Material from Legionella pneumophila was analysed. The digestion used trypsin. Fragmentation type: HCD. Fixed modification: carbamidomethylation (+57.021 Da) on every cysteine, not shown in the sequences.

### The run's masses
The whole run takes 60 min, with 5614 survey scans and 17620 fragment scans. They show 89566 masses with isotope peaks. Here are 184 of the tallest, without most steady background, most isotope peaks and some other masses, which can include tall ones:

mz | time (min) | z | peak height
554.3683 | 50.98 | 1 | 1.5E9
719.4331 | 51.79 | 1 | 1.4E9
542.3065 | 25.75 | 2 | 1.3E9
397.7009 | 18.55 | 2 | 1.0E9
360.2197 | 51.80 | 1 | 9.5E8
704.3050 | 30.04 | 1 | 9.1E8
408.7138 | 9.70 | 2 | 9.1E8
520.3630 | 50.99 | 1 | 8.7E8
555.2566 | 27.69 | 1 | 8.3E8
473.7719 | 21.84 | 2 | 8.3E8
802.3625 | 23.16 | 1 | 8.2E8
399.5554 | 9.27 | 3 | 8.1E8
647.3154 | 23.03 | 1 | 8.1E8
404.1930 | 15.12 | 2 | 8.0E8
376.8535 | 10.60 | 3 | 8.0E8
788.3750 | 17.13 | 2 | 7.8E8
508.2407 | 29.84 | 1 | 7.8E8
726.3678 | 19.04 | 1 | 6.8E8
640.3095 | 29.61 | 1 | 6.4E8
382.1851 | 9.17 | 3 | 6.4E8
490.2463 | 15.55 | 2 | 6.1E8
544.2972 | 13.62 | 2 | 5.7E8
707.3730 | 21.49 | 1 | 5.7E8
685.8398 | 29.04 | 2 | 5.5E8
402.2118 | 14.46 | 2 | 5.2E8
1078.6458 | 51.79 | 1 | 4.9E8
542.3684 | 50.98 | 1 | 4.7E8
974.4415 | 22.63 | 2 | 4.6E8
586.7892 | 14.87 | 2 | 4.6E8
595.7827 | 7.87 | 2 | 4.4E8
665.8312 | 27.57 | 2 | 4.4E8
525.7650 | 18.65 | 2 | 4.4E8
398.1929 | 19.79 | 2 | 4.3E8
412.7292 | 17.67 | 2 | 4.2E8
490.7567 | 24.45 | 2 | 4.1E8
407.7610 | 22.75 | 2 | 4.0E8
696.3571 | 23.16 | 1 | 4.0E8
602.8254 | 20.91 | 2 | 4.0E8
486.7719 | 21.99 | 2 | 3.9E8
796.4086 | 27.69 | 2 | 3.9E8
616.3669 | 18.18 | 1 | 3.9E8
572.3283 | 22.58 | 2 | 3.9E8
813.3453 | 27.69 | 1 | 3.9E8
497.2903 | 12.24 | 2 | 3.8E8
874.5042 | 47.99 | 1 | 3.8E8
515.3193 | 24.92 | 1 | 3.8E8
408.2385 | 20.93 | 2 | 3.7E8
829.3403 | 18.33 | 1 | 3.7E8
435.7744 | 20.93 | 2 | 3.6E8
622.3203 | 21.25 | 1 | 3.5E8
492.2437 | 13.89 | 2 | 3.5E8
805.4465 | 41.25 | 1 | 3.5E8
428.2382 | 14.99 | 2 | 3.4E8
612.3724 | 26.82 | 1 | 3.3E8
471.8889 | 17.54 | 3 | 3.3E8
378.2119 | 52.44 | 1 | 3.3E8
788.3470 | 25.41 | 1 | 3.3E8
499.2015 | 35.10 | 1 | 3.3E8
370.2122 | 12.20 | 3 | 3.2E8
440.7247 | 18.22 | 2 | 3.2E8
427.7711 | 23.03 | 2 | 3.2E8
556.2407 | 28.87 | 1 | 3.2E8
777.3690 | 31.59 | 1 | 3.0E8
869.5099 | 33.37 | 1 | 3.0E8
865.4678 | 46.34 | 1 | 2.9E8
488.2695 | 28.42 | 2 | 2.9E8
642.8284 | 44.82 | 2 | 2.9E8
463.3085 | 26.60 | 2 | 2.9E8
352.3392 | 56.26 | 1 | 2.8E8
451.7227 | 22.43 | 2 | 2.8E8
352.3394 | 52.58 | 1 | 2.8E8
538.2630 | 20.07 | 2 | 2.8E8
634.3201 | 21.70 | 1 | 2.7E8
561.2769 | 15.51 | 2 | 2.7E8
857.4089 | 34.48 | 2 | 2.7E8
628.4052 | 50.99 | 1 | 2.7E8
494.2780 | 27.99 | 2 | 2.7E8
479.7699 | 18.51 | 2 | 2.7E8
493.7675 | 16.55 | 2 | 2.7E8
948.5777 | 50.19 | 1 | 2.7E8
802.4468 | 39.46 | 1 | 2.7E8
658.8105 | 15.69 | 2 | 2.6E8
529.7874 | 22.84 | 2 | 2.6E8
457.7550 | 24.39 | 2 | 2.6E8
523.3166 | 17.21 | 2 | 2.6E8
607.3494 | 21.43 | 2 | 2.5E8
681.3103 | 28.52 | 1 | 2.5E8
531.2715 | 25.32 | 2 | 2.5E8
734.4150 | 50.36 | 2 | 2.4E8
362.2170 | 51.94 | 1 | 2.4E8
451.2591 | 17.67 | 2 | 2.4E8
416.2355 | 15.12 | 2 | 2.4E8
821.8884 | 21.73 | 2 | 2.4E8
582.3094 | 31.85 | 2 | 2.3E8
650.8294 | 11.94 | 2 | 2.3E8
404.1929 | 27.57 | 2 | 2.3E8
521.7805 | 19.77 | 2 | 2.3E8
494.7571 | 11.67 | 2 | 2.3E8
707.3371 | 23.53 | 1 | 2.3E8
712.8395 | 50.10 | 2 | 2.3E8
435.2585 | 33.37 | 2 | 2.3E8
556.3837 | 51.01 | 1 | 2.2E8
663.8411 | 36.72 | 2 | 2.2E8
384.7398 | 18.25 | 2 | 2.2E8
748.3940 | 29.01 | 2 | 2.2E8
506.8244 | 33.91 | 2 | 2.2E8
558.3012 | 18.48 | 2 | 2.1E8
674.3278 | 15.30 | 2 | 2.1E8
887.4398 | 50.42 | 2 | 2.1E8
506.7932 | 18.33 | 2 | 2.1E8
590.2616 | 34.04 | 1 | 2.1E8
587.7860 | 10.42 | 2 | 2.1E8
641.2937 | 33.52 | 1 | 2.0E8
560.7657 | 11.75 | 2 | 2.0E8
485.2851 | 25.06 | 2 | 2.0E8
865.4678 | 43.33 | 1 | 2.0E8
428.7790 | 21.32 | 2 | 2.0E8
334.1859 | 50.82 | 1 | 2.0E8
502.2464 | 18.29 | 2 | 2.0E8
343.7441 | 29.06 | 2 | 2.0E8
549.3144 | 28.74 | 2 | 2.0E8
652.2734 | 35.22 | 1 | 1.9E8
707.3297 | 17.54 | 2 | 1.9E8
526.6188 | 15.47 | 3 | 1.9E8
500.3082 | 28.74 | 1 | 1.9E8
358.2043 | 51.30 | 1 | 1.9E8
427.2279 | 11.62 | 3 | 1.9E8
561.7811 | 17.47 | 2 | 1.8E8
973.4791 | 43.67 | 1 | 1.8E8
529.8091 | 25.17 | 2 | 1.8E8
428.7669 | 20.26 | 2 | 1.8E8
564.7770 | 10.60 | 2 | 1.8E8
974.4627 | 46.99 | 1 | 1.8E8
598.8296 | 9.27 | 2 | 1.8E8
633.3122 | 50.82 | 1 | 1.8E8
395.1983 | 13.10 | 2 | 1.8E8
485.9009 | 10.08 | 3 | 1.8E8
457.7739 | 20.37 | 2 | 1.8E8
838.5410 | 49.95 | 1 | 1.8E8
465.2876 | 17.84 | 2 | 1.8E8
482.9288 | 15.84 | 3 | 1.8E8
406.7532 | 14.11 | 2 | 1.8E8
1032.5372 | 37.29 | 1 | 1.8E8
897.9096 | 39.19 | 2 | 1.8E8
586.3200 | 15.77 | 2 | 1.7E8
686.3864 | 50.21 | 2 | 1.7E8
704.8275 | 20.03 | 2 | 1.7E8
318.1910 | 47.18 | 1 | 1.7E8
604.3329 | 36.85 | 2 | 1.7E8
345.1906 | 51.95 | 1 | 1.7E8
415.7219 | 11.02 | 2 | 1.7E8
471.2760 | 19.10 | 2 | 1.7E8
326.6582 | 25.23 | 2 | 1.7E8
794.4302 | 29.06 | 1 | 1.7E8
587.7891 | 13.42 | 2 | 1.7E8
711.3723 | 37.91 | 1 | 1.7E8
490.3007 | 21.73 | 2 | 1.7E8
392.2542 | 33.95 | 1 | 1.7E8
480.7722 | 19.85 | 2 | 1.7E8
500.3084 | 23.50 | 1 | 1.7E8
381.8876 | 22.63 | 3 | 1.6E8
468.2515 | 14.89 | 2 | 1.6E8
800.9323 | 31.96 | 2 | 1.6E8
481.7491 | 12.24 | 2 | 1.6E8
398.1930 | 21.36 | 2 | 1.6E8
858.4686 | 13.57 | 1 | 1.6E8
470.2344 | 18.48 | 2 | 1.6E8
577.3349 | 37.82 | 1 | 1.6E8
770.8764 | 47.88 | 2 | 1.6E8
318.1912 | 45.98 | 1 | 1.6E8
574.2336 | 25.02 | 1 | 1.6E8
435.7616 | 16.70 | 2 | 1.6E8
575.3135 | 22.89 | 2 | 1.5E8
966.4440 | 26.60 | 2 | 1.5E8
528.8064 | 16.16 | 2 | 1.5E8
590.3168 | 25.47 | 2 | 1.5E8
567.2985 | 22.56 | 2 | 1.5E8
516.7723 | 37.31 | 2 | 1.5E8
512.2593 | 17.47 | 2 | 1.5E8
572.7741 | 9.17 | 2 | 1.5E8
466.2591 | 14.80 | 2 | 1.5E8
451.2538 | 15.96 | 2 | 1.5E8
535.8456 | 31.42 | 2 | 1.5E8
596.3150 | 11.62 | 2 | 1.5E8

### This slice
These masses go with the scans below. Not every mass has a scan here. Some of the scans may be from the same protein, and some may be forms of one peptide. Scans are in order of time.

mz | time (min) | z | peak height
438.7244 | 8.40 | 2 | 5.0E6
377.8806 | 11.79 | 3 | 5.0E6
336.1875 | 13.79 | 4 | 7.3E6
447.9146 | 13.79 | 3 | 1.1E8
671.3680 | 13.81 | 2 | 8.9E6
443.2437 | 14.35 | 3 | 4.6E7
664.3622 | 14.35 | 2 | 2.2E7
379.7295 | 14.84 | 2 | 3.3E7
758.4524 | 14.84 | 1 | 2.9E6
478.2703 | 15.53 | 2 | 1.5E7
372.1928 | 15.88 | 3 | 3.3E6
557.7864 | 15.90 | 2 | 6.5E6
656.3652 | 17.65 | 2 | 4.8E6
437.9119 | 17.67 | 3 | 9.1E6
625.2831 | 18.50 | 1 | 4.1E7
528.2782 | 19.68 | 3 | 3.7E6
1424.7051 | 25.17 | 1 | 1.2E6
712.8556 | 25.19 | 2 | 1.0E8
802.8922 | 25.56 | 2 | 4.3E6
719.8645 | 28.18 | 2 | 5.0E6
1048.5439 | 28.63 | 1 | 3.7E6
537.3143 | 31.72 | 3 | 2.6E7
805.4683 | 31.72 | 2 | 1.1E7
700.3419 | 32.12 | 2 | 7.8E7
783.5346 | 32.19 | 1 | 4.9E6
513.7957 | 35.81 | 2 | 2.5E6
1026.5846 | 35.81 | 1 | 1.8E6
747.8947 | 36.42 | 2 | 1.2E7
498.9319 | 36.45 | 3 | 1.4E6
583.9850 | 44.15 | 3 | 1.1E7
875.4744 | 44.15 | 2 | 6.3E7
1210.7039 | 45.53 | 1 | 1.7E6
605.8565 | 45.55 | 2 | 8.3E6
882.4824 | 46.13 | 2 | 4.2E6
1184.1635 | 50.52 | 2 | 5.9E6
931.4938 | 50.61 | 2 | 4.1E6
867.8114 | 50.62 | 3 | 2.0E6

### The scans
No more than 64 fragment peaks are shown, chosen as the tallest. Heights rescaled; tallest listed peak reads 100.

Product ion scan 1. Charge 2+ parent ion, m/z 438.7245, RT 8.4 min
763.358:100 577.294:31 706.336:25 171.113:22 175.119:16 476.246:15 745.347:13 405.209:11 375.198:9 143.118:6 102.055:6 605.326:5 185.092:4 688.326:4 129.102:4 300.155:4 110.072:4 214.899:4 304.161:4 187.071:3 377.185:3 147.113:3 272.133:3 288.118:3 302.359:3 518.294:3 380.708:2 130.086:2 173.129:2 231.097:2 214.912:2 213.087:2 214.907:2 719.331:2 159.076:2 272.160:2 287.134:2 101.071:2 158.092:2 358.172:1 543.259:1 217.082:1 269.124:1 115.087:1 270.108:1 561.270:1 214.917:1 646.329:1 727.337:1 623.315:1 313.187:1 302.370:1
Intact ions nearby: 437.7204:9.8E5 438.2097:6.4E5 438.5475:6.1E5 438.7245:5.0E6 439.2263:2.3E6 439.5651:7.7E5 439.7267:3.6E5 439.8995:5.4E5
Identified fragments:
763.358 → y7
577.294 → y5
706.336 → y6
171.113 → b2
175.119 → y1
476.246 → y4
745.347 → y7-H2O
375.198 → y3
143.118 → a2
102.055 → immonium E
688.326 → y6-H2O
300.155 → b3
304.161 → y2
187.071 → GE internal
288.118 → GET internal
231.097 → ET internal
213.087 → ET-H2O internal
159.076 → GE-CO internal
272.160 → a3
287.134 → y2-NH3
158.092 → y1-NH3
358.172 → y3-NH3
270.108 → GET-H2O internal
Best match: IGETTAER
How sure: confident, 99%
Other possibilities: -

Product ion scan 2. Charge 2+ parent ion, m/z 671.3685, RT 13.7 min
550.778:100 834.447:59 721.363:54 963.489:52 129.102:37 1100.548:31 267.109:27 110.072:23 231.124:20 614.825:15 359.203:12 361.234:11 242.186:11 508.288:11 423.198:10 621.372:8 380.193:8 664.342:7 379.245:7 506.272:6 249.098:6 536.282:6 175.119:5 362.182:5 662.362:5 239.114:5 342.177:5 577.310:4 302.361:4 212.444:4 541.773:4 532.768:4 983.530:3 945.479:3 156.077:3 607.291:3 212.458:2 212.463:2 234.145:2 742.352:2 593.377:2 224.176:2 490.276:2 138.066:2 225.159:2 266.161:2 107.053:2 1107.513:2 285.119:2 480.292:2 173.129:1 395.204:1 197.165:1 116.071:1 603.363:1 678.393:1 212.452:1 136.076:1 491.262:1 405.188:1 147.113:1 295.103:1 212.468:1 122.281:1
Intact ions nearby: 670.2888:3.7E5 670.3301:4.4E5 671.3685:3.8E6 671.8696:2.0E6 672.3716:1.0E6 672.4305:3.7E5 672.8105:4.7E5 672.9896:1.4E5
Identified fragments:
550.778 → y10^2
834.447 → y8
721.363 → y7
963.489 → y9
1100.548 → y10
267.109 → HE internal
110.072 → immonium H
614.825 → y11^2
359.203 → y3
361.234 → b3-H2O
242.186 → b2
508.288 → b4
621.372 → b5
380.193 → HEI internal
664.342 → y6
379.245 → b3
506.272 → y4
249.098 → HE-H2O internal
175.119 → y1
362.182 → HEI-H2O internal
662.362 → precursor-H2O^2
239.114 → HE-CO internal
342.177 → y3-NH3
577.310 → y5
541.773 → y10-H2O^2
983.530 → b9
945.479 → y9-H2O
593.377 → a5
224.176 → b2-H2O
490.276 → b4-H2O
225.159 → b2-NH3
266.161 → KH internal
480.292 → a4
395.204 → KHE internal
603.363 → b5-H2O
678.393 → b6
491.262 → b4-NH3
Best match: IKHEIGSAFPSR
How sure: confident, 99%
Other possibilities: -

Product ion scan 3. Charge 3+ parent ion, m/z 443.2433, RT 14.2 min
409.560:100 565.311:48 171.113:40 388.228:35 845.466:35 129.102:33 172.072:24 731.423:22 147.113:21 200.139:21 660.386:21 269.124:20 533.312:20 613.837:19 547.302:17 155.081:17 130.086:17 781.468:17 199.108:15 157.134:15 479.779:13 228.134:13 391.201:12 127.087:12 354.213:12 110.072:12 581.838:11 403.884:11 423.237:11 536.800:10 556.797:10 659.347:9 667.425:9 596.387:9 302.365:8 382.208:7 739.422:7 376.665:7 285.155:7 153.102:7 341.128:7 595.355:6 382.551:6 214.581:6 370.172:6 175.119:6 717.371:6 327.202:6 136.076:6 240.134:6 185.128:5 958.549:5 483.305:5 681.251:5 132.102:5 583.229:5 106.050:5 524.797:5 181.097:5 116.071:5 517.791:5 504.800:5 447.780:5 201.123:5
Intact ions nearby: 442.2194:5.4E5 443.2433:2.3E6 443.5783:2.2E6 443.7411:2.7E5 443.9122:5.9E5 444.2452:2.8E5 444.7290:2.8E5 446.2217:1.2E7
Identified fragments:
409.560 → y11^3
565.311 → y10^2
171.113 → a2
845.466 → y7
129.102 → y1-H2O
731.423 → y6
147.113 → y1
660.386 → y5
269.124 → PGN internal
533.312 → y10-CH4SO^2
613.837 → y11^2
547.302 → y4
130.086 → y1-NH3
781.468 → y7-CH4SO
199.108 → b2
479.779 → y8^2
228.134 → a3
391.201 → y3
581.838 → y11-CH4SO^2
423.237 → y7^2
536.800 → y9^2
556.797 → y10-NH3^2
667.425 → y6-CH4SO
596.387 → y5-CH4SO
382.208 → PGNI internal
285.155 → GNI internal
370.172 → b4
327.202 → y3-CH4SO
958.549 → y8
483.305 → y4-CH4SO
181.097 → b2-H2O
517.791 → b10^2
504.800 → y9-CH4SO^2
447.780 → y8-CH4SO^2
Best match: TPGNINAIRPM[+15.9949]K
How sure: confident, 99%
Other possibilities: -

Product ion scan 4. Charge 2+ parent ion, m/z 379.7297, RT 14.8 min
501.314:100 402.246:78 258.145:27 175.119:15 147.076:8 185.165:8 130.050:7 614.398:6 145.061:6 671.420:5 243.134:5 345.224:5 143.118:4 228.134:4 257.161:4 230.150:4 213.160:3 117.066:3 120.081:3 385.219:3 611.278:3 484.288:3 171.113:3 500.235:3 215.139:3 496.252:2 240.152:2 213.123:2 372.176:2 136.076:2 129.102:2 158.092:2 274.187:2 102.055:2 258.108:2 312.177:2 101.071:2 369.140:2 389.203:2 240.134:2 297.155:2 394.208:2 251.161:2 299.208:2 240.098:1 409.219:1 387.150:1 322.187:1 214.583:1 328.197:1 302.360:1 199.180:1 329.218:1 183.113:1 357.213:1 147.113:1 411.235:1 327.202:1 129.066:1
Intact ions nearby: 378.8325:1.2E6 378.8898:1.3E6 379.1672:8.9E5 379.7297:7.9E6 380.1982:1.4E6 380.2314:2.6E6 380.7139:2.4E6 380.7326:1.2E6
Identified fragments:
501.314 → y5
402.246 → y4
258.145 → b3
175.119 → y1
185.165 → IV-CO internal
614.398 → y6
145.061 → b2
671.420 → y7
345.224 → y3
143.118 → GI-CO internal
228.134 → VGA internal
257.161 → y2-NH3
230.150 → a3
213.160 → IV internal
117.066 → a2
385.219 → y4-NH3
484.288 → y5-NH3
171.113 → GI internal
158.092 → y1-NH3
274.187 → y2
101.071 → GA-CO internal
240.134 → b3-H2O
251.161 → y5^2
328.197 → y3-NH3
329.218 → a4
357.213 → b4
327.202 → GIVG internal
129.066 → GA internal
Best match: SGIVGAVR
How sure: confident, 99%
Other possibilities: -

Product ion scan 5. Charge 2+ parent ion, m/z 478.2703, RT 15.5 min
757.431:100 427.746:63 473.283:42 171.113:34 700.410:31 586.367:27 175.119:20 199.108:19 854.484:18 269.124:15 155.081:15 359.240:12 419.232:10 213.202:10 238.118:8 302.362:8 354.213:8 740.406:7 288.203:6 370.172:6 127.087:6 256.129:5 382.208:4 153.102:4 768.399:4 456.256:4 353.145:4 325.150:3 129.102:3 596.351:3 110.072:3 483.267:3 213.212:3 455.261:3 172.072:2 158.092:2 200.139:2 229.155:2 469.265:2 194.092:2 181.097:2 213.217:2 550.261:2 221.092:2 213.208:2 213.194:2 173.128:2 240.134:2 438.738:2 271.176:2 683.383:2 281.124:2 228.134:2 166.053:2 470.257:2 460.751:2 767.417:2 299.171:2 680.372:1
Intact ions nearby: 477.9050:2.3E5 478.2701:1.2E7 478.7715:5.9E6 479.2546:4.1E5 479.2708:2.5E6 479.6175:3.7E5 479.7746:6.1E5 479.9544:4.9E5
Against scan 3, the neutral mass is about 372.18 Da lighter. The peaks in common include scan 3's b2 and b4. Moved by the same mass: that scan's y4 to 175.119 (y1 here), y5 to 288.203 (y2 here), y6 to 359.240 (y3 here), y7 to 473.283 (y4 here), y8 to 586.367 (y5 here).
Identified fragments:
757.431 → y7
427.746 → y8^2
473.283 → y4
171.113 → a2
700.410 → y6
586.367 → y5
175.119 → y1
199.108 → b2
854.484 → y8
269.124 → PGN internal
155.081 → PG internal
359.240 → y3
419.232 → y8-NH3^2
238.118 → b3-H2O
740.406 → y7-NH3
288.203 → y2
370.172 → b4
127.087 → PG-CO internal
256.129 → b3
382.208 → PGNI internal
456.256 → y4-NH3
353.145 → b4-NH3
172.072 → GN internal
158.092 → y1-NH3
469.265 → precursor-H2O^2
181.097 → b2-H2O
271.176 → y2-NH3
683.383 → y6-NH3
228.134 → a3
299.171 → INA internal
Best match: TPGNINAIR
How sure: confident, 99%
Other possibilities: -

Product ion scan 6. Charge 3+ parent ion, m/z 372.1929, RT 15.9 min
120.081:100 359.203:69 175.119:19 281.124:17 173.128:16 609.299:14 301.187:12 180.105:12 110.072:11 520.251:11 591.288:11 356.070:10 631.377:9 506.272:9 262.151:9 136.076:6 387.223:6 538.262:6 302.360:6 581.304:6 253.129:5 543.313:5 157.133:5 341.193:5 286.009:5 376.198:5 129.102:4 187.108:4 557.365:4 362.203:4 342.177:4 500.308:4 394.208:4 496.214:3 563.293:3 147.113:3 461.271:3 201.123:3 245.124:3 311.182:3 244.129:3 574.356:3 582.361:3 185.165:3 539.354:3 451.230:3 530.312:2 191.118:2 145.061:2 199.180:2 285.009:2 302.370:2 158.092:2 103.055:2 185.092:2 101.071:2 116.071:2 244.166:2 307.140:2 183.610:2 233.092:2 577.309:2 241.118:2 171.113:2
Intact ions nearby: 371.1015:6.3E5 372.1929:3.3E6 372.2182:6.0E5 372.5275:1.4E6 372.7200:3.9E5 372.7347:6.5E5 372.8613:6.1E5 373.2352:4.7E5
Compared with scan 2, the neutral mass is about 227.17 Da lighter. Shared peaks include that scan's y1, y3, y4 and y5. Moved by the same mass: that scan's b4 to 281.124 (b2 here), b5 to 394.208 (b3 here), b6 to 451.230 (b4 here).
Identified fragments:
120.081 → immonium F
359.203 → y3
175.119 → y1
281.124 → b2
609.299 → b6
180.105 → y3^2
110.072 → immonium H
520.251 → b5-H2O
591.288 → b6-H2O
506.272 → y4
262.151 → y2
538.262 → b5
581.304 → a6
253.129 → a2
341.193 → y3-H2O
376.198 → b3-H2O
342.177 → y3-NH3
394.208 → b3
245.124 → y2-NH3
451.230 → b4
145.061 → GS internal
158.092 → y1-NH3
185.092 → PS internal
577.309 → y5
171.113 → IG internal
Best match: HE[+14.0157]IGSAFPSR
How sure: probable, 90%
Other possibilities: -

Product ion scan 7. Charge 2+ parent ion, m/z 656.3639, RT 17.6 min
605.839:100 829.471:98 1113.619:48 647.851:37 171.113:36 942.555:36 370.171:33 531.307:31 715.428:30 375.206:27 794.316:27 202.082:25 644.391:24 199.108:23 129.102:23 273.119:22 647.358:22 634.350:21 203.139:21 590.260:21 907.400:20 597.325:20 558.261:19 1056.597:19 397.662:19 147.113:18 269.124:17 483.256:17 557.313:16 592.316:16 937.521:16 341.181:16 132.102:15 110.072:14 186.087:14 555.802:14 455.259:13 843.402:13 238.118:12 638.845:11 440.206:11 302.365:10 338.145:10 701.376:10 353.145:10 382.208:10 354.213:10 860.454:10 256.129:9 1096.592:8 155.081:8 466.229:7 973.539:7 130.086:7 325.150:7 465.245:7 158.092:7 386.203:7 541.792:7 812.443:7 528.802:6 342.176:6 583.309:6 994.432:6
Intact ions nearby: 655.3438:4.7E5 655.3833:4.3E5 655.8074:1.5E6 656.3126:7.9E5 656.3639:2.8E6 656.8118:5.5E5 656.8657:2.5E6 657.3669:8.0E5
Relative to scan 3, this peptide measures about 15.99 Da lighter. Shared peaks include scan 3's b2, b4 and y1. Shifted by that mass: scan 3's y3 to 375.206, y4 to 531.307, y5 to 644.391, y6 to 715.428, y7 to 829.471.
Identified fragments:
605.839 → y11^2
829.471 → y7
1113.619 → y10
647.851 → precursor-NH3^2
171.113 → a2
942.555 → y8
370.171 → b4
531.307 → y4
715.428 → y6
375.206 → y3
644.391 → y5
199.108 → b2
129.102 → y1-H2O
647.358 → precursor-H2O^2
597.325 → y11-NH3^2
1056.597 → y9
147.113 → y1
269.124 → PGN internal
483.256 → b5
557.313 → y10^2
937.521 → b9
186.087 → NA internal
455.259 → a5
238.118 → b3-H2O
353.145 → b4-NH3
382.208 → PGNI internal
256.129 → b3
1096.592 → y10-NH3
155.081 → PG internal
466.229 → b5-NH3
130.086 → y1-NH3
465.245 → b5-H2O
158.092 → NA-CO internal
812.443 → y7-NH3
528.802 → y9^2
342.176 → a4
583.309 → b11^2
Best match: TPGNINAIRPMK
How sure: confident, 99%
Other possibilities: -

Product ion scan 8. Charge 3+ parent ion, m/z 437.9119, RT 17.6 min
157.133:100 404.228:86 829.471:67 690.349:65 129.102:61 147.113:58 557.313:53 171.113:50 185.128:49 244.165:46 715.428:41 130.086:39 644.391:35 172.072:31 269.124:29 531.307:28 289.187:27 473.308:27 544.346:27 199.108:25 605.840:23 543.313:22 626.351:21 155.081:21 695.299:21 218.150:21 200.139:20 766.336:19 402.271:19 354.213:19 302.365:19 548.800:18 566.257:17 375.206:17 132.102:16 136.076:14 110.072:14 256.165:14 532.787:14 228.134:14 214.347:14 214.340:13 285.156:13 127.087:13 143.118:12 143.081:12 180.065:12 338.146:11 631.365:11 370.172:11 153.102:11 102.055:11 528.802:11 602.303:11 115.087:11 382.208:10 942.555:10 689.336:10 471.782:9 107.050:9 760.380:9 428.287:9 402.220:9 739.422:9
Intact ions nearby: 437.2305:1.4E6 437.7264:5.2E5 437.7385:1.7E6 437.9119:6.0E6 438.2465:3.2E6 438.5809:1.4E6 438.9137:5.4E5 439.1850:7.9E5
Same neutral mass as scan 7, at another charge and at about the same time. The peaks in common include that scan's y4, y5, y6, y7, y8, y9^2, y10^2 and y11^2.
Identified fragments:
404.228 → y11^3
829.471 → y7
129.102 → y1-H2O
147.113 → y1
557.313 → y10^2
171.113 → a2
715.428 → y6
130.086 → y1-NH3
644.391 → y5
269.124 → PGN internal
531.307 → y4
199.108 → b2
605.840 → y11^2
548.800 → y10-NH3^2
375.206 → y3
228.134 → a3
285.156 → GNI internal
370.172 → b4
528.802 → y9^2
382.208 → PGNI internal
942.555 → y8
471.782 → y8^2
Best match: TPGNINAIRPMK
How sure: confident, 99%
Other possibilities: -
Probable co-eluting peptide: AEHLDEAAALAAK (3+, m/z 437.23): y2 218.150, y3 289.187, b3 338.146, y4 402.271, y5 473.308, y6 544.346, b5 566.257, b6 695.299, b7 766.336

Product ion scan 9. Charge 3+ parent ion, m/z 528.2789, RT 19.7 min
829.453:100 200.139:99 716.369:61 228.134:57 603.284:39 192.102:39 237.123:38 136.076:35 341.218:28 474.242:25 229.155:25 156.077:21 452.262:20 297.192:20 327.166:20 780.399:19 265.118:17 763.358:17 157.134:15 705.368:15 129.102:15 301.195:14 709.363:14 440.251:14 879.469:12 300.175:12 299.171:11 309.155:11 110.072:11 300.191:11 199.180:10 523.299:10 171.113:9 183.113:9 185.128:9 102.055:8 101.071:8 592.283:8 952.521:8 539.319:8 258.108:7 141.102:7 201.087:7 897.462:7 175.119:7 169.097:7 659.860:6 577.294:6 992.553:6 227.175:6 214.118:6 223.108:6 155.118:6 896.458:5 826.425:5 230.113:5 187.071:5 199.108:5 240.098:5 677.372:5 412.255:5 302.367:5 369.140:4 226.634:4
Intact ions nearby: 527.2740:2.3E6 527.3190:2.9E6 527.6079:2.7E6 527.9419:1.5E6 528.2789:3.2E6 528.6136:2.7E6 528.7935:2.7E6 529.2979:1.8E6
Identified fragments:
136.076 → immonium Y
763.358 → y7
705.368 → b6
102.055 → immonium E
592.283 → b5
175.119 → y1
577.294 → y5
230.113 → y4-NH3^2
677.372 → a6
Best match: RNYGTLIGETTAER with an M+2 precursor
How sure: possible, 50%
Other possibilities: -

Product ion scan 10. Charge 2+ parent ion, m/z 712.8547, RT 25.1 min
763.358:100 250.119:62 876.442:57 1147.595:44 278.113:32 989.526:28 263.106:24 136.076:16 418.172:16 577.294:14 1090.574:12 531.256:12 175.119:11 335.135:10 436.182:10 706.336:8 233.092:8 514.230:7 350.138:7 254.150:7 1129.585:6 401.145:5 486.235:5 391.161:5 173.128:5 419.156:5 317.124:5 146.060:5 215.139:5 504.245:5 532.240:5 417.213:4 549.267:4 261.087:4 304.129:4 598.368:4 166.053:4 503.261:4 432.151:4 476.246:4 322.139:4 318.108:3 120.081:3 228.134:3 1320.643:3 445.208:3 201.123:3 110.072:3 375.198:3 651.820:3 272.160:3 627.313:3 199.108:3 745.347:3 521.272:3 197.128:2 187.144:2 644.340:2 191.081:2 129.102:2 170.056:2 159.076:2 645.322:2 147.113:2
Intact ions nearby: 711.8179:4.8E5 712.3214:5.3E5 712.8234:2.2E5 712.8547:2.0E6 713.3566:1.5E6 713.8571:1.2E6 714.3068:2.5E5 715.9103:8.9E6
Relative to scan 1, this peptide measures about 548.26 Da heavier. The peaks in common include scan 1's y1, y3, y4, y5, y6 and y7.
Identified fragments:
763.358 → y7
250.119 → a2
876.442 → y8
1147.595 → y11
278.113 → b2
989.526 → y9
136.076 → immonium Y
418.172 → b4-H2O
577.294 → y5
1090.574 → y10
531.256 → b5-H2O
175.119 → y1
335.135 → b3
436.182 → b4
706.336 → y6
254.150 → GTL-H2O internal
1129.585 → y11-H2O
419.156 → b4-NH3
317.124 → b3-H2O
215.139 → TL internal
532.240 → b5-NH3
549.267 → b5
261.087 → b2-NH3
304.129 → YGT-H2O internal
476.246 → y4
322.139 → YGT internal
318.108 → b3-NH3
375.198 → y3
272.160 → GTL internal
745.347 → y7-H2O
521.272 → a5
197.128 → TL-H2O internal
187.144 → TL-CO internal
644.340 → b6-H2O
159.076 → GT internal
645.322 → b6-NH3
Best match: NYGTLIGETTAER
How sure: confident, 99%
Other possibilities: -

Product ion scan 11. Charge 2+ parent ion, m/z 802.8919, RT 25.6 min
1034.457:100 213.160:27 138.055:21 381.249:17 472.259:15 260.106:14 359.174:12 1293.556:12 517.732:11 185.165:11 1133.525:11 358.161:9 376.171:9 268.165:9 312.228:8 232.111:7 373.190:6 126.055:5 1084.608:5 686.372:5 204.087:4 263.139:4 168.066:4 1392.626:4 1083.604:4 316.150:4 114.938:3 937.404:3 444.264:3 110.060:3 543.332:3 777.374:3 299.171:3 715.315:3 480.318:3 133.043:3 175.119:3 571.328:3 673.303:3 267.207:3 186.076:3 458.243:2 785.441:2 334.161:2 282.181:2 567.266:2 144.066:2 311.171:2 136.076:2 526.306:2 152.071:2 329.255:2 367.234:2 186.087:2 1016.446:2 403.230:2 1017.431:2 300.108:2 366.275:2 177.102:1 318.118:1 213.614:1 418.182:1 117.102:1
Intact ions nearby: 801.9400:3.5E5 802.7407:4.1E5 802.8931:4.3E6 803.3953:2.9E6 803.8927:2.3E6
Identified fragments:
1034.457 → y9
213.160 → b2
472.259 → b4
260.106 → VC internal
359.174 → VCV internal
1293.556 → y11
517.732 → y9^2
185.165 → a2
1133.525 → y10
358.161 → Q[+0.9840]VE internal
312.228 → b3
232.111 → VC-CO internal
373.190 → LVC internal
1392.626 → y12
937.404 → y8
444.264 → a4
543.332 → a5
777.374 → y7
133.043 → immonium C(cam)
175.119 → y1
571.328 → b5
567.266 → y10^2
1016.446 → y9-H2O
403.230 → y3
1017.431 → y9-NH3
Best match: VLVCVPCGSTQ[+0.9840]VER
How sure: probable, 95%
Other possibilities: -

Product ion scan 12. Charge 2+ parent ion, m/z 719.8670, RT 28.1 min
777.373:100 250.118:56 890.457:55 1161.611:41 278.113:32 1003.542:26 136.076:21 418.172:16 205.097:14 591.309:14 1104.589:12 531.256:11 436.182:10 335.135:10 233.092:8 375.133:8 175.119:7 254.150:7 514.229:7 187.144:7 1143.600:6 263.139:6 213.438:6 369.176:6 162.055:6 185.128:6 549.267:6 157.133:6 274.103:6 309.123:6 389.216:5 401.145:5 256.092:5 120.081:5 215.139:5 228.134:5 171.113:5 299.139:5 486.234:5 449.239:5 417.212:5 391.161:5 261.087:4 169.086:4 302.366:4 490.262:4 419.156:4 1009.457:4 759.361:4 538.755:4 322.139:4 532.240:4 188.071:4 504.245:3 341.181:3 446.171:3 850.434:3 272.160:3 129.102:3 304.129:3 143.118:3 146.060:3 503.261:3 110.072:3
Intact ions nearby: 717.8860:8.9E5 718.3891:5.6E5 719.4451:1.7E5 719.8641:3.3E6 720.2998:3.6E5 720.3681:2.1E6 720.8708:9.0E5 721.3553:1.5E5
Relative to scan 10, the neutral mass is about 14.02 Da heavier. The peaks in common include that scan's b2, b3, b4, b5 and y1. Shifted by that mass: scan 10's y3 to 389.216, y4 to 490.262, y5 to 591.309, y7 to 777.373, y8 to 890.457.
Identified fragments:
777.373 → y7
250.118 → a2
890.457 → y8
1161.611 → y11
278.113 → b2
1003.542 → y9
136.076 → immonium Y
418.172 → b4-H2O
591.309 → y5
1104.589 → y10
531.256 → b5-H2O
436.182 → b4
335.135 → b3
175.119 → y1
254.150 → GTL-H2O internal
187.144 → TL-CO internal
1143.600 → y11-H2O
549.267 → b5
389.216 → y3
215.139 → TL internal
171.113 → IG internal
261.087 → b2-NH3
490.262 → y4
419.156 → b4-NH3
759.361 → y7-H2O
322.139 → YGT internal
532.240 → b5-NH3
272.160 → GTL internal
304.129 → YGT-H2O internal
143.118 → IG-CO internal
Best match: NYGTLIGETTAE[+14.0157]R
How sure: probable, 90%
Other possibilities: -

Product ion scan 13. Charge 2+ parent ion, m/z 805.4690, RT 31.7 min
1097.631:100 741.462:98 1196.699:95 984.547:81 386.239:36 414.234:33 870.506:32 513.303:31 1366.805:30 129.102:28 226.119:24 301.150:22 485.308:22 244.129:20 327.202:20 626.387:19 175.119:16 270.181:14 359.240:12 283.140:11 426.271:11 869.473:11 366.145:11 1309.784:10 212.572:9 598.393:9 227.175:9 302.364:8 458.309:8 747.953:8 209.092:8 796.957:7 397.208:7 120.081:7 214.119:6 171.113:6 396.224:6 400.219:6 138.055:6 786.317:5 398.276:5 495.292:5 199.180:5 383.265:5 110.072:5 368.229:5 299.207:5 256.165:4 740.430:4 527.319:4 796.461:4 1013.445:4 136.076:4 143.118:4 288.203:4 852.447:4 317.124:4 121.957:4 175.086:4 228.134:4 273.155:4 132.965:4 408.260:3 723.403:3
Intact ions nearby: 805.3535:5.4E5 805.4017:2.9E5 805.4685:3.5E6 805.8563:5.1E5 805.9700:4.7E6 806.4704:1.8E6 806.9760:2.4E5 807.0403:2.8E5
Identified fragments:
1097.631 → y10
741.462 → y7
1196.699 → y11
984.547 → y9
386.239 → a4
414.234 → b4
870.506 → y8
513.303 → b5
1366.805 → y13
226.119 → b2-H2O
301.150 → b3
485.308 → a5
244.129 → b2
327.202 → VLN internal
626.387 → b6
175.119 → y1
270.181 → GIV internal
359.240 → y3
283.140 → b3-H2O
869.473 → b8
1309.784 → y12
598.393 → a6
458.309 → y4
747.953 → y14^2
796.957 → precursor-NH3^2
397.208 → b4-NH3
171.113 → GI internal
396.224 → b4-H2O
398.276 → KGIV internal
495.292 → b5-H2O
383.265 → GIVL internal
299.207 → KGI internal
740.430 → b7
796.461 → precursor-H2O^2
143.118 → GI-CO internal
288.203 → y2
852.447 → b8-NH3
228.134 → LN internal
273.155 → a3
723.403 → b7-NH3
Best match: DKGIVLNEPSVVALR
How sure: confident, 99%
Other possibilities: -

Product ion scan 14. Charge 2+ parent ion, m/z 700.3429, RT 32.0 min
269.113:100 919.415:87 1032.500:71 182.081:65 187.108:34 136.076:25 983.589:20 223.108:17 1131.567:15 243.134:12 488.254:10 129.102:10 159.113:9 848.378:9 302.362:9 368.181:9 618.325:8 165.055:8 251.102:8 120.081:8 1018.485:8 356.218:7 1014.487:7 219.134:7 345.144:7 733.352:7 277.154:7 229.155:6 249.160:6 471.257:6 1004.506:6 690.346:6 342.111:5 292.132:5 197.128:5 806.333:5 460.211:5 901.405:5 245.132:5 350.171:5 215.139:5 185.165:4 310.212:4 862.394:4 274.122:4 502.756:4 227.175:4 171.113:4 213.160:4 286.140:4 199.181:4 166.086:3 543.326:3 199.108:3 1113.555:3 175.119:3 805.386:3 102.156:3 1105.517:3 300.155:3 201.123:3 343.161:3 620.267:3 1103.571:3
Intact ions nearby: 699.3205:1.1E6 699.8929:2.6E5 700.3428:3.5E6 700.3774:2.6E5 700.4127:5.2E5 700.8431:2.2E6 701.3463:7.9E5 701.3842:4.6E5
Identified fragments:
269.113 → y2
919.415 → b9
1032.500 → b10
182.081 → y1
187.108 → VS internal
136.076 → immonium Y
1131.567 → b11
159.113 → VS-CO internal
848.378 → b8
368.181 → y3
618.325 → b6
251.102 → y2-H2O
120.081 → immonium F
1014.487 → b10-H2O
733.352 → b7
471.257 → b5
1004.506 → a10
460.211 → b9^2
901.405 → b9-H2O
350.171 → y3-H2O
185.165 → IV-CO internal
171.113 → b2
213.160 → IV internal
1113.555 → b11-H2O
300.155 → DAI internal
343.161 → b4
1103.571 → a11
Best match: IGGDKFDDAIVSY
How sure: confident, 99%
Other possibilities: -

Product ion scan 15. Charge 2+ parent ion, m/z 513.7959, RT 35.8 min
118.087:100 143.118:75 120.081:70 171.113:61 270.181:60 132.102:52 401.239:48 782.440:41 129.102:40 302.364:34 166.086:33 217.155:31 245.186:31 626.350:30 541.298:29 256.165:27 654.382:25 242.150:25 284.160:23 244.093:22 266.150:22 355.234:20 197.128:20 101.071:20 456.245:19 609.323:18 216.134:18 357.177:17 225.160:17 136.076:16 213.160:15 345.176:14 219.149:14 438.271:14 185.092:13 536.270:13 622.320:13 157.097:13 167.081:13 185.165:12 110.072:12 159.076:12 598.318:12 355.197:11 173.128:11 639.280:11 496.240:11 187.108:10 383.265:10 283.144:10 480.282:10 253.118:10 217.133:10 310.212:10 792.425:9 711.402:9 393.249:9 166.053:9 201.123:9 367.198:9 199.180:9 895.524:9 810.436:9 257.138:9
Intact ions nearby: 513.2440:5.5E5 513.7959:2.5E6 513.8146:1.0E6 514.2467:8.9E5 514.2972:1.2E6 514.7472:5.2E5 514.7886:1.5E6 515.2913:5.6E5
Identified fragments:
118.087 → y1
143.118 → a2
171.113 → b2
270.181 → b3
401.239 → y4
782.440 → a8
217.155 → y2
626.350 → b6
284.160 → PSV internal
266.150 → PSV-H2O internal
456.245 → VLNE internal
609.323 → b6-NH3
357.177 → LNE internal
383.265 → b4
480.282 → b5-NH3
792.425 → b8-H2O
810.436 → b8
Best match: GIVLNEPSVV
How sure: confident, 99%
Other possibilities: -

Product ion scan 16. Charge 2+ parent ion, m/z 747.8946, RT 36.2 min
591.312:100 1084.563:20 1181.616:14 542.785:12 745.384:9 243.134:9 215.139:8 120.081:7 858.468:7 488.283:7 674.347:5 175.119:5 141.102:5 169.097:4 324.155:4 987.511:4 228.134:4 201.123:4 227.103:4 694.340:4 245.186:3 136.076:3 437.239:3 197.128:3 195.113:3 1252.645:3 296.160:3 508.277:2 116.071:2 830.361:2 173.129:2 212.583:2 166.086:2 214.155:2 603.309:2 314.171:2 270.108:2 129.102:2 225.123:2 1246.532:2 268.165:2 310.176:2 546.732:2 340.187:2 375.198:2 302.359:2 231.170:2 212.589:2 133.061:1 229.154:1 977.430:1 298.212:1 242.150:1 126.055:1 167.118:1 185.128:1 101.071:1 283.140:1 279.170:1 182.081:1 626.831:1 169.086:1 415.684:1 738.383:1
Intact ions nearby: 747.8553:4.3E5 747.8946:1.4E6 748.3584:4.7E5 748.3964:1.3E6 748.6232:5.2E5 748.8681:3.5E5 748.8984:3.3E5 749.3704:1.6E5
Identified fragments:
591.312 → y11^2
1084.563 → y10
1181.616 → y11
542.785 → y10^2
745.384 → y7
243.134 → b2
215.139 → a2
858.468 → y8
488.283 → y4
674.347 → y6
175.119 → y1
141.102 → AP-CO internal
169.097 → AP internal
324.155 → PPE internal
987.511 → y9
227.103 → PE internal
437.239 → PPEL internal
195.113 → PP internal
1252.645 → y12
296.160 → b3-H2O
508.277 → b5
603.309 → y5
314.171 → b3
225.123 → b2-H2O
340.187 → PEL internal
375.198 → y3
167.118 → PP-CO internal
185.128 → LA internal
626.831 → y12^2
Best match: ELAPPELAADIAER
How sure: confident, 99%
Other possibilities: -

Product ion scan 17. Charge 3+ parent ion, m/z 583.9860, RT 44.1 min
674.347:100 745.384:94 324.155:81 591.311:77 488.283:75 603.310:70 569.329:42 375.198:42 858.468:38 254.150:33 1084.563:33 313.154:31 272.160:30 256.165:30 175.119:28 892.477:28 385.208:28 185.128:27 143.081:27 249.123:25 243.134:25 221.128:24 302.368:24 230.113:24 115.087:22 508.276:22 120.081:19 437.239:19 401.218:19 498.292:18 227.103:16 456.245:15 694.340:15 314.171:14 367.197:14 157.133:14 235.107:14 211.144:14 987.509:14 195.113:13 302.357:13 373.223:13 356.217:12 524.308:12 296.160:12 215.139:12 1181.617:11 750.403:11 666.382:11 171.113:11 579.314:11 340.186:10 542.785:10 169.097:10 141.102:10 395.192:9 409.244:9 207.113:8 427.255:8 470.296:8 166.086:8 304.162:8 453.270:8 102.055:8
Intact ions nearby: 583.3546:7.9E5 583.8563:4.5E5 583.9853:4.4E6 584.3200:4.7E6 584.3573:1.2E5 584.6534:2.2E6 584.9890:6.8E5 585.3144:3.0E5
Compared with scan 16, the neutral mass is about 255.16 Da heavier. Recurring here: that scan's y6, y7, y8, y9, y10, y10^2, y11 and y11^2. Moved by the same mass: that scan's b2 to 498.292 (b5 here), b3 to 569.329 (b6 here).
Identified fragments:
674.347 → y6
745.384 → y7
324.155 → PPE internal
591.311 → y11^2
488.283 → y4
603.310 → y5
569.329 → b6
375.198 → y3
858.468 → y8
1084.563 → y10
256.165 → b3
175.119 → y1
892.477 → b9
385.208 → b4
185.128 → AL internal
143.081 → b2
243.134 → LE internal
115.087 → a2
508.276 → PPELA internal
437.239 → PPEL internal
498.292 → b5
227.103 → PE internal
314.171 → ALE internal
367.197 → b4-H2O
157.133 → AL-CO internal
987.509 → y9
195.113 → PP internal
356.217 → LEL internal
296.160 → ALE-H2O internal
215.139 → LE-CO internal
1181.617 → y11
666.382 → b7
579.314 → PPELAA internal
340.186 → PEL internal
542.785 → y10^2
169.097 → AP internal
141.102 → AP-CO internal
395.192 → APPE internal
427.255 → ALEL internal
470.296 → a5
304.162 → y2
102.055 → immonium E
Best match: AALELAPPELAADIAER
How sure: confident, 99%
Other possibilities: -

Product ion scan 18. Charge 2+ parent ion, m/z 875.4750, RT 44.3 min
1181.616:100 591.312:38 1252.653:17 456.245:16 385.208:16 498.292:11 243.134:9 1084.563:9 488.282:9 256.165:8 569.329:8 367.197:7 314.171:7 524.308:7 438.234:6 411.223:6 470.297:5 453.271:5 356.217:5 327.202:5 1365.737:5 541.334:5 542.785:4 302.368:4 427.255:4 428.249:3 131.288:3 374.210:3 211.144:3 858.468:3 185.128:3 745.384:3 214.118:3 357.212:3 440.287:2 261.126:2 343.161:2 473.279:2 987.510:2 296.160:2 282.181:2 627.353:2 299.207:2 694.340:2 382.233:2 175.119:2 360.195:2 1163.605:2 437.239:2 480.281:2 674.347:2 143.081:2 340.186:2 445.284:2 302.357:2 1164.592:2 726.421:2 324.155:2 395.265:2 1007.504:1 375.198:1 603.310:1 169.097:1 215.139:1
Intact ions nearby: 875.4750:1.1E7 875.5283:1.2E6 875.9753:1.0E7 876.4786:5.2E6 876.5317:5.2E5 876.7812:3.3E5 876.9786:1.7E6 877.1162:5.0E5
Same neutral mass as scan 17, at another charge and at about the same time. Recurring here: scan 17's y6, y7, y8, y9, y10, y10^2, y11 and y11^2.
Identified fragments:
1181.616 → y11
591.312 → y11^2
1252.653 → y12
385.208 → b4
498.292 → b5
243.134 → LE internal
1084.563 → y10
488.282 → y4
256.165 → b3
569.329 → b6
367.197 → b4-H2O
314.171 → ALE internal
411.223 → ELAP internal
470.297 → a5
356.217 → LEL internal
1365.737 → y13
541.334 → a6
542.785 → y10^2
427.255 → ALEL internal
858.468 → y8
185.128 → AL internal
745.384 → y7
357.212 → a4
987.510 → y9
296.160 → ALE-H2O internal
282.181 → LAP internal
175.119 → y1
1163.605 → y11-H2O
437.239 → PPEL internal
480.281 → b5-H2O
674.347 → y6
143.081 → b2
340.186 → PEL internal
1164.592 → y11-NH3
324.155 → PPE internal
375.198 → y3
603.310 → y5
169.097 → AP internal
215.139 → LE-CO internal
Best match: AALELAPPELAADIAER
How sure: confident, 99%
Other possibilities: -

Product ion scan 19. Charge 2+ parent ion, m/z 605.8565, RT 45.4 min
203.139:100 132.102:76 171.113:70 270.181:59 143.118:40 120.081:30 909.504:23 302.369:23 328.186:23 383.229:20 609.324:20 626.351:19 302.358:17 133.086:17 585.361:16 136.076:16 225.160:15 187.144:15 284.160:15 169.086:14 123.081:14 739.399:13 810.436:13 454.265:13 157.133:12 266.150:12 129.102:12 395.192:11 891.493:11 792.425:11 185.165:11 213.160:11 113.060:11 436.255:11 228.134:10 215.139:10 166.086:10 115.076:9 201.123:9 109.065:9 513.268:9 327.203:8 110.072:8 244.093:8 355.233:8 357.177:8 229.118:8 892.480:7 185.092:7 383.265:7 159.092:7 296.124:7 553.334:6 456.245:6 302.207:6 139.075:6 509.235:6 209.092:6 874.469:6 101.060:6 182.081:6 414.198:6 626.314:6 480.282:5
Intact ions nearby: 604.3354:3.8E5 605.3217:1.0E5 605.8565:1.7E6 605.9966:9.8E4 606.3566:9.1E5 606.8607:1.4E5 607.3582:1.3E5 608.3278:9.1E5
Relative to scan 15, this peptide measures about 184.12 Da heavier. Shared peaks include that scan's b2, b3, b4, b6 and b8. Shifted by that mass: that scan's y1 to 302.207 (y3 here), y4 to 585.361 (y6 here).
Identified fragments:
203.139 → y2
132.102 → y1
171.113 → b2
270.181 → b3
143.118 → a2
909.504 → b9
383.229 → PSVV internal
609.324 → b6-NH3
626.351 → b6
585.361 → y6
284.160 → PSV internal
810.436 → b8
454.265 → PSVVA internal
266.150 → PSV-H2O internal
891.493 → b9-H2O
792.425 → b8-H2O
185.165 → IV-CO internal
213.160 → IV internal
228.134 → LN internal
327.203 → VLN internal
244.093 → NE internal
357.177 → LNE internal
892.480 → b9-NH3
185.092 → PS internal
383.265 → b4
456.245 → VLNE internal
302.207 → y3
480.282 → b5-NH3
Best match: GIVLNEPSVVAL
How sure: confident, 99%
Other possibilities: -

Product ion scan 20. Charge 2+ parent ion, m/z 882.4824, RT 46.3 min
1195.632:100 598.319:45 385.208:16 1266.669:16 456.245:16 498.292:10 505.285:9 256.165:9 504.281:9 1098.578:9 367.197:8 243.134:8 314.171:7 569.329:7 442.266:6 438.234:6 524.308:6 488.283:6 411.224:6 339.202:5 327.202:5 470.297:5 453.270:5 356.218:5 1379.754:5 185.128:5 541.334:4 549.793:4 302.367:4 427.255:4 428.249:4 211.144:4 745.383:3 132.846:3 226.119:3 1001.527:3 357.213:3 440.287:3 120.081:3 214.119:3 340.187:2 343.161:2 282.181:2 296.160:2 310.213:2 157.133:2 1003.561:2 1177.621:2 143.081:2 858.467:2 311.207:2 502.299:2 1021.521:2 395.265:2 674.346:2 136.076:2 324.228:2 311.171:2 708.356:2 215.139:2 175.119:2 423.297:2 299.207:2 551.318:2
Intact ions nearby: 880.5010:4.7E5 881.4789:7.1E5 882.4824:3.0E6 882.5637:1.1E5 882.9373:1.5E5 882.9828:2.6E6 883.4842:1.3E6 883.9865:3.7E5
Compared with scan 17, the neutral mass is about 14.01 Da heavier. Recurring here: that scan's b4, b5, b6, y1, y4, y6, y7 and y8. Moved by the same mass, divided by the ion's charge: that scan's y9 to 1001.527, y10 to 1098.578, y10^2 to 549.793, y11 to 1195.632, y11^2 to 598.319.
Identified fragments:
1195.632 → y11
598.319 → y11^2
385.208 → b4
1266.669 → y12
498.292 → b5
256.165 → b3
1098.578 → y10
367.197 → b4-H2O
243.134 → LE internal
314.171 → ALE internal
569.329 → b6
488.283 → y4
411.224 → ELAP internal
470.297 → a5
356.218 → LEL internal
1379.754 → y13
185.128 → AL internal
541.334 → a6
549.793 → y10^2
427.255 → ALEL internal
745.383 → y7
1001.527 → y9
357.213 → a4
282.181 → LAP internal
296.160 → ALE-H2O internal
157.133 → AL-CO internal
1177.621 → y11-H2O
143.081 → b2
858.467 → y8
674.346 → y6
215.139 → LE-CO internal
175.119 → y1
551.318 → b6-H2O
Best match: AALELAPPE[+14.0157]LAADIAER
How sure: probable, 90%
Other possibilities: -

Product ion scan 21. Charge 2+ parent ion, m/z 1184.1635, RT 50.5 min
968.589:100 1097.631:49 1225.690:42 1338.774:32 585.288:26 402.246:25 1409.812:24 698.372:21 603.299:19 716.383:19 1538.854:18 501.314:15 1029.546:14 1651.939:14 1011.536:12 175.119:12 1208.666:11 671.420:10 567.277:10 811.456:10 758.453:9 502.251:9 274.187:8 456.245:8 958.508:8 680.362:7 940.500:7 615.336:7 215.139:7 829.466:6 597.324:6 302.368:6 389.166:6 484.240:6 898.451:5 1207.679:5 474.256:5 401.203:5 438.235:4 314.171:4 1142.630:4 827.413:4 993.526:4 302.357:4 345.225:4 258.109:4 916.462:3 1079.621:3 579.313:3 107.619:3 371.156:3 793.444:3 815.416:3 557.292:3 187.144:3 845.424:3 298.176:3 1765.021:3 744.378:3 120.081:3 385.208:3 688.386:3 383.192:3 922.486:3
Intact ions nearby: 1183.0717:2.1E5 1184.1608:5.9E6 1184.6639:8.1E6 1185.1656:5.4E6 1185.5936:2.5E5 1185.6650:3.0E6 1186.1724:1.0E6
Relative to scan 4, the neutral mass is about 1608.87 Da heavier. The peaks in common include scan 4's y1, y2, y3, y4, y5 and y7.
Identified fragments:
968.589 → y10
1097.631 → y11
1225.690 → y12
1338.774 → y13
585.288 → b6-H2O
402.246 → y4
1409.812 → y14
698.372 → b7-H2O
603.299 → b6
716.383 → b7
1538.854 → y15
501.314 → y5
1029.546 → b10
1651.939 → y16
1011.536 → b10-H2O
175.119 → y1
1208.666 → y12-NH3
671.420 → y7
811.456 → b8-H2O
758.453 → y8
274.187 → y2
456.245 → b5-H2O
958.508 → b9
940.500 → b9-H2O
215.139 → b2
829.466 → b8
389.166 → TSAE internal
1207.679 → y12-H2O
474.256 → b5
401.203 → SAEI internal
314.171 → AEI internal
1142.630 → b11
345.225 → y3
258.109 → QE internal
1079.621 → y11-H2O
187.144 → a2
298.176 → b3-H2O
1765.021 → y17
385.208 → b4-H2O
688.386 → a7
Best match: TLTSAEILEALQEPLSGIVGAVR
How sure: confident, 99%
Other possibilities: -

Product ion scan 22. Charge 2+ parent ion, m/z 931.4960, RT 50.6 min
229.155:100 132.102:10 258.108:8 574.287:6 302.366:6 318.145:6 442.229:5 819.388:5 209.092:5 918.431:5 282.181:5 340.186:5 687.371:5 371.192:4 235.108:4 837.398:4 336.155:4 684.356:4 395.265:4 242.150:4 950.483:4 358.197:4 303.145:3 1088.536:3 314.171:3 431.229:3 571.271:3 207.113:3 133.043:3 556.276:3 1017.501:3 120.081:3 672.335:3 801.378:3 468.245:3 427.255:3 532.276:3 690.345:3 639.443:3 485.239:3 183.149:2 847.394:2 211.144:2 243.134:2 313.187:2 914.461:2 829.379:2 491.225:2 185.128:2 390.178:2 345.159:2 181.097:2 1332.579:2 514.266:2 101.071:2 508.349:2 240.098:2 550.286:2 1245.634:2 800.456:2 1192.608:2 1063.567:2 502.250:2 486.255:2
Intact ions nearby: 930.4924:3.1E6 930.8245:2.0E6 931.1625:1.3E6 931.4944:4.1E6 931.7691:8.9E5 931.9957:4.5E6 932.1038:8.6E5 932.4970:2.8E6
Identified fragments:
229.155 → y2
132.102 → y1
258.108 → QE internal
318.145 → b3-H2O
442.229 → EALQ internal
819.388 → b8-H2O
340.186 → y3-H2O
371.192 → LQE internal
235.108 → b2
837.398 → b8
336.155 → b3
242.150 → LQ internal
950.483 → b9
358.197 → y3
314.171 → AEI internal
431.229 → b4-H2O
207.113 → a2
120.081 → immonium F
468.245 → y4-H2O
427.255 → AEIL internal
532.276 → b5-H2O
690.345 → b7-H2O
211.144 → y2-H2O
243.134 → EI internal
313.187 → ALQ internal
185.128 → AL internal
101.071 → immonium Q
240.098 → QE-H2O internal
550.286 → b5
1245.634 → b12-H2O
1192.608 → b11
1063.567 → b10
486.255 → y4
Best match: SFTLTSAEILEALQEPL
How sure: confident, 99%
Other possibilities: -

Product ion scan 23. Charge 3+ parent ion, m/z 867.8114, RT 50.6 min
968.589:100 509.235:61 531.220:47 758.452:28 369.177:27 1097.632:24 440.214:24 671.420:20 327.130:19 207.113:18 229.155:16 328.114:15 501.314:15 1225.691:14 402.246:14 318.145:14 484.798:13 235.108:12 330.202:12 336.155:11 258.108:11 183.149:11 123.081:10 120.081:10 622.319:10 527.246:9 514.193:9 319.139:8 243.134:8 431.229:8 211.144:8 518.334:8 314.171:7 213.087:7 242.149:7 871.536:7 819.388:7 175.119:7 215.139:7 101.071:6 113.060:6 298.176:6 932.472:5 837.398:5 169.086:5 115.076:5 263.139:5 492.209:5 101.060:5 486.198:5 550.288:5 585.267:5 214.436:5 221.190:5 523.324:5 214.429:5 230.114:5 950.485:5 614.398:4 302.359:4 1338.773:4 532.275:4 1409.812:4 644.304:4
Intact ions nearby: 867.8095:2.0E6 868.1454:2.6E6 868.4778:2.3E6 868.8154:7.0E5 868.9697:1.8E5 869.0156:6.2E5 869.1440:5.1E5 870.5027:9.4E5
Relative to scan 21, the neutral mass is about 234.10 Da heavier. Recurring here: that scan's y5, y7, y8, y10, y11, y12, y13 and y14. Shifted by that mass: that scan's b6 to 837.398 (b8 here), b7 to 950.485 (b9 here).
Identified fragments:
968.589 → y10
758.452 → y8
1097.632 → y11
671.420 → y7
207.113 → a2
501.314 → y5
1225.691 → y12
402.246 → y4
318.145 → b3-H2O
484.798 → y10^2
235.108 → b2
336.155 → b3
258.108 → QE internal
183.149 → PL-CO internal
120.081 → immonium F
243.134 → EI internal
431.229 → b4-H2O
211.144 → PL internal
314.171 → AEI internal
242.149 → LQ internal
871.536 → y9
819.388 → b8-H2O
175.119 → y1
215.139 → TL internal
101.071 → immonium Q
298.176 → PLS internal
932.472 → b9-H2O
837.398 → b8
550.288 → b5
230.114 → QE-CO internal
950.485 → b9
614.398 → y6
1338.773 → y13
532.275 → b5-H2O
1409.812 → y14
Best match: SFTLTSAEILEALQEPLSGIVGAVR
How sure: confident, 99%
Other possibilities: -

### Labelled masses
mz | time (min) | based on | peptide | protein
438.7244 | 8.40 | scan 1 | IGETTAER | Cell shape-determining protein MreB (A0A0C9N220)
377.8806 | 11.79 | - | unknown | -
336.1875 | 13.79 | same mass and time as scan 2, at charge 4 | IKHEIGSAFPSR | Cell shape-determining protein MreB (A0A0C9N220)
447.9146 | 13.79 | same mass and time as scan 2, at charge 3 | IKHEIGSAFPSR | Cell shape-determining protein MreB (A0A0C9N220)
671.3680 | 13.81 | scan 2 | IKHEIGSAFPSR | Cell shape-determining protein MreB (A0A0C9N220)
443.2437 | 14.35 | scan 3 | TPGNINAIRPM[+15.9949]K | Cell shape-determining protein MreB (A0A0C9N220)
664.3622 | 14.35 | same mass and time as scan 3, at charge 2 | TPGNINAIRPM[+15.9949]K | Cell shape-determining protein MreB (A0A0C9N220)
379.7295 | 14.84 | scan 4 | SGIVGAVR | Cell shape-determining protein MreB (A0A0C9N220)
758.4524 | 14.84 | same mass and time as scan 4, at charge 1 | SGIVGAVR | Cell shape-determining protein MreB (A0A0C9N220)
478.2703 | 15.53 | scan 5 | TPGNINAIR | Cell shape-determining protein MreB (A0A0C9N220)
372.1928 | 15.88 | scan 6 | HE[+14.0157]IGSAFPSR | Cell shape-determining protein MreB (A0A0C9N220)
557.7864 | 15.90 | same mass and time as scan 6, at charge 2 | HE[+14.0157]IGSAFPSR | Cell shape-determining protein MreB (A0A0C9N220)
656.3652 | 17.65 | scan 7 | TPGNINAIRPMK | Cell shape-determining protein MreB (A0A0C9N220)
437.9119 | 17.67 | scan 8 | TPGNINAIRPMK | Cell shape-determining protein MreB (A0A0C9N220)
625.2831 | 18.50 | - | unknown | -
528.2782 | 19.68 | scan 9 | RNYGTLIGETTAER with an M+2 precursor (only a guess) | Cell shape-determining protein MreB (A0A0C9N220), if the peptide is right
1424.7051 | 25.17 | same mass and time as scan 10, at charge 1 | NYGTLIGETTAER | Cell shape-determining protein MreB (A0A0C9N220)
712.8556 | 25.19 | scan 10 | NYGTLIGETTAER | Cell shape-determining protein MreB (A0A0C9N220)
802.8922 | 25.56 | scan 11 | VLVCVPCGSTQ[+0.9840]VER | Cell shape-determining protein MreB (A0A0C9N220)
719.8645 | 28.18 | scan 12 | NYGTLIGETTAE[+14.0157]R | Cell shape-determining protein MreB (A0A0C9N220)
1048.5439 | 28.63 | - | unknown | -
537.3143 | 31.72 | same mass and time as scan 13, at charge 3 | DKGIVLNEPSVVALR | Cell shape-determining protein MreB (A0A0C9N220)
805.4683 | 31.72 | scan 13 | DKGIVLNEPSVVALR | Cell shape-determining protein MreB (A0A0C9N220)
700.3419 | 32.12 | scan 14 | IGGDKFDDAIVSY | Cell shape-determining protein MreB (A0A0C9N220)
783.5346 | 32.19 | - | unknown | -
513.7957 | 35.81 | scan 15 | GIVLNEPSVV | Cell shape-determining protein MreB (A0A0C9N220)
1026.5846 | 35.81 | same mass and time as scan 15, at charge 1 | GIVLNEPSVV | Cell shape-determining protein MreB (A0A0C9N220)
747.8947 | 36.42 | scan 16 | ELAPPELAADIAER | Cell shape-determining protein MreB (A0A0C9N220)
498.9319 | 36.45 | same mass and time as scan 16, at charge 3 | ELAPPELAADIAER | Cell shape-determining protein MreB (A0A0C9N220)
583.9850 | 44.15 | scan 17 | AALELAPPELAADIAER | Cell shape-determining protein MreB (A0A0C9N220)
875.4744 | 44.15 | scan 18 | AALELAPPELAADIAER | Cell shape-determining protein MreB (A0A0C9N220)
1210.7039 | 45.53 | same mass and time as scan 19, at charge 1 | GIVLNEPSVVAL | Cell shape-determining protein MreB (A0A0C9N220)
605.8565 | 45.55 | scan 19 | GIVLNEPSVVAL | Cell shape-determining protein MreB (A0A0C9N220)
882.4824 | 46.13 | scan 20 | AALELAPPE[+14.0157]LAADIAER | Cell shape-determining protein MreB (A0A0C9N220)
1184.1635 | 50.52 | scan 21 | TLTSAEILEALQEPLSGIVGAVR | Cell shape-determining protein MreB (A0A0C9N220)
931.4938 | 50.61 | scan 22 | SFTLTSAEILEALQEPL | Cell shape-determining protein MreB (A0A0C9N220)
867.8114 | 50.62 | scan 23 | SFTLTSAEILEALQEPLSGIVGAVR | Cell shape-determining protein MreB (A0A0C9N220)

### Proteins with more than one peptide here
- Scans 1, 2, 3, 4, 5, 6, 7, 8, 10, 11, 12, 13, 14, 15, 16, 17, 18, 19, 20, 21, 22 and 23: 17 peptides of Cell shape-determining protein MreB (mreB_1, A0A0C9N220). These scans cover residues 28-42, 64-75, 108-121, 187-199, 203-227 and 246-287 of its 345 residues. Scan 9 may belong here too.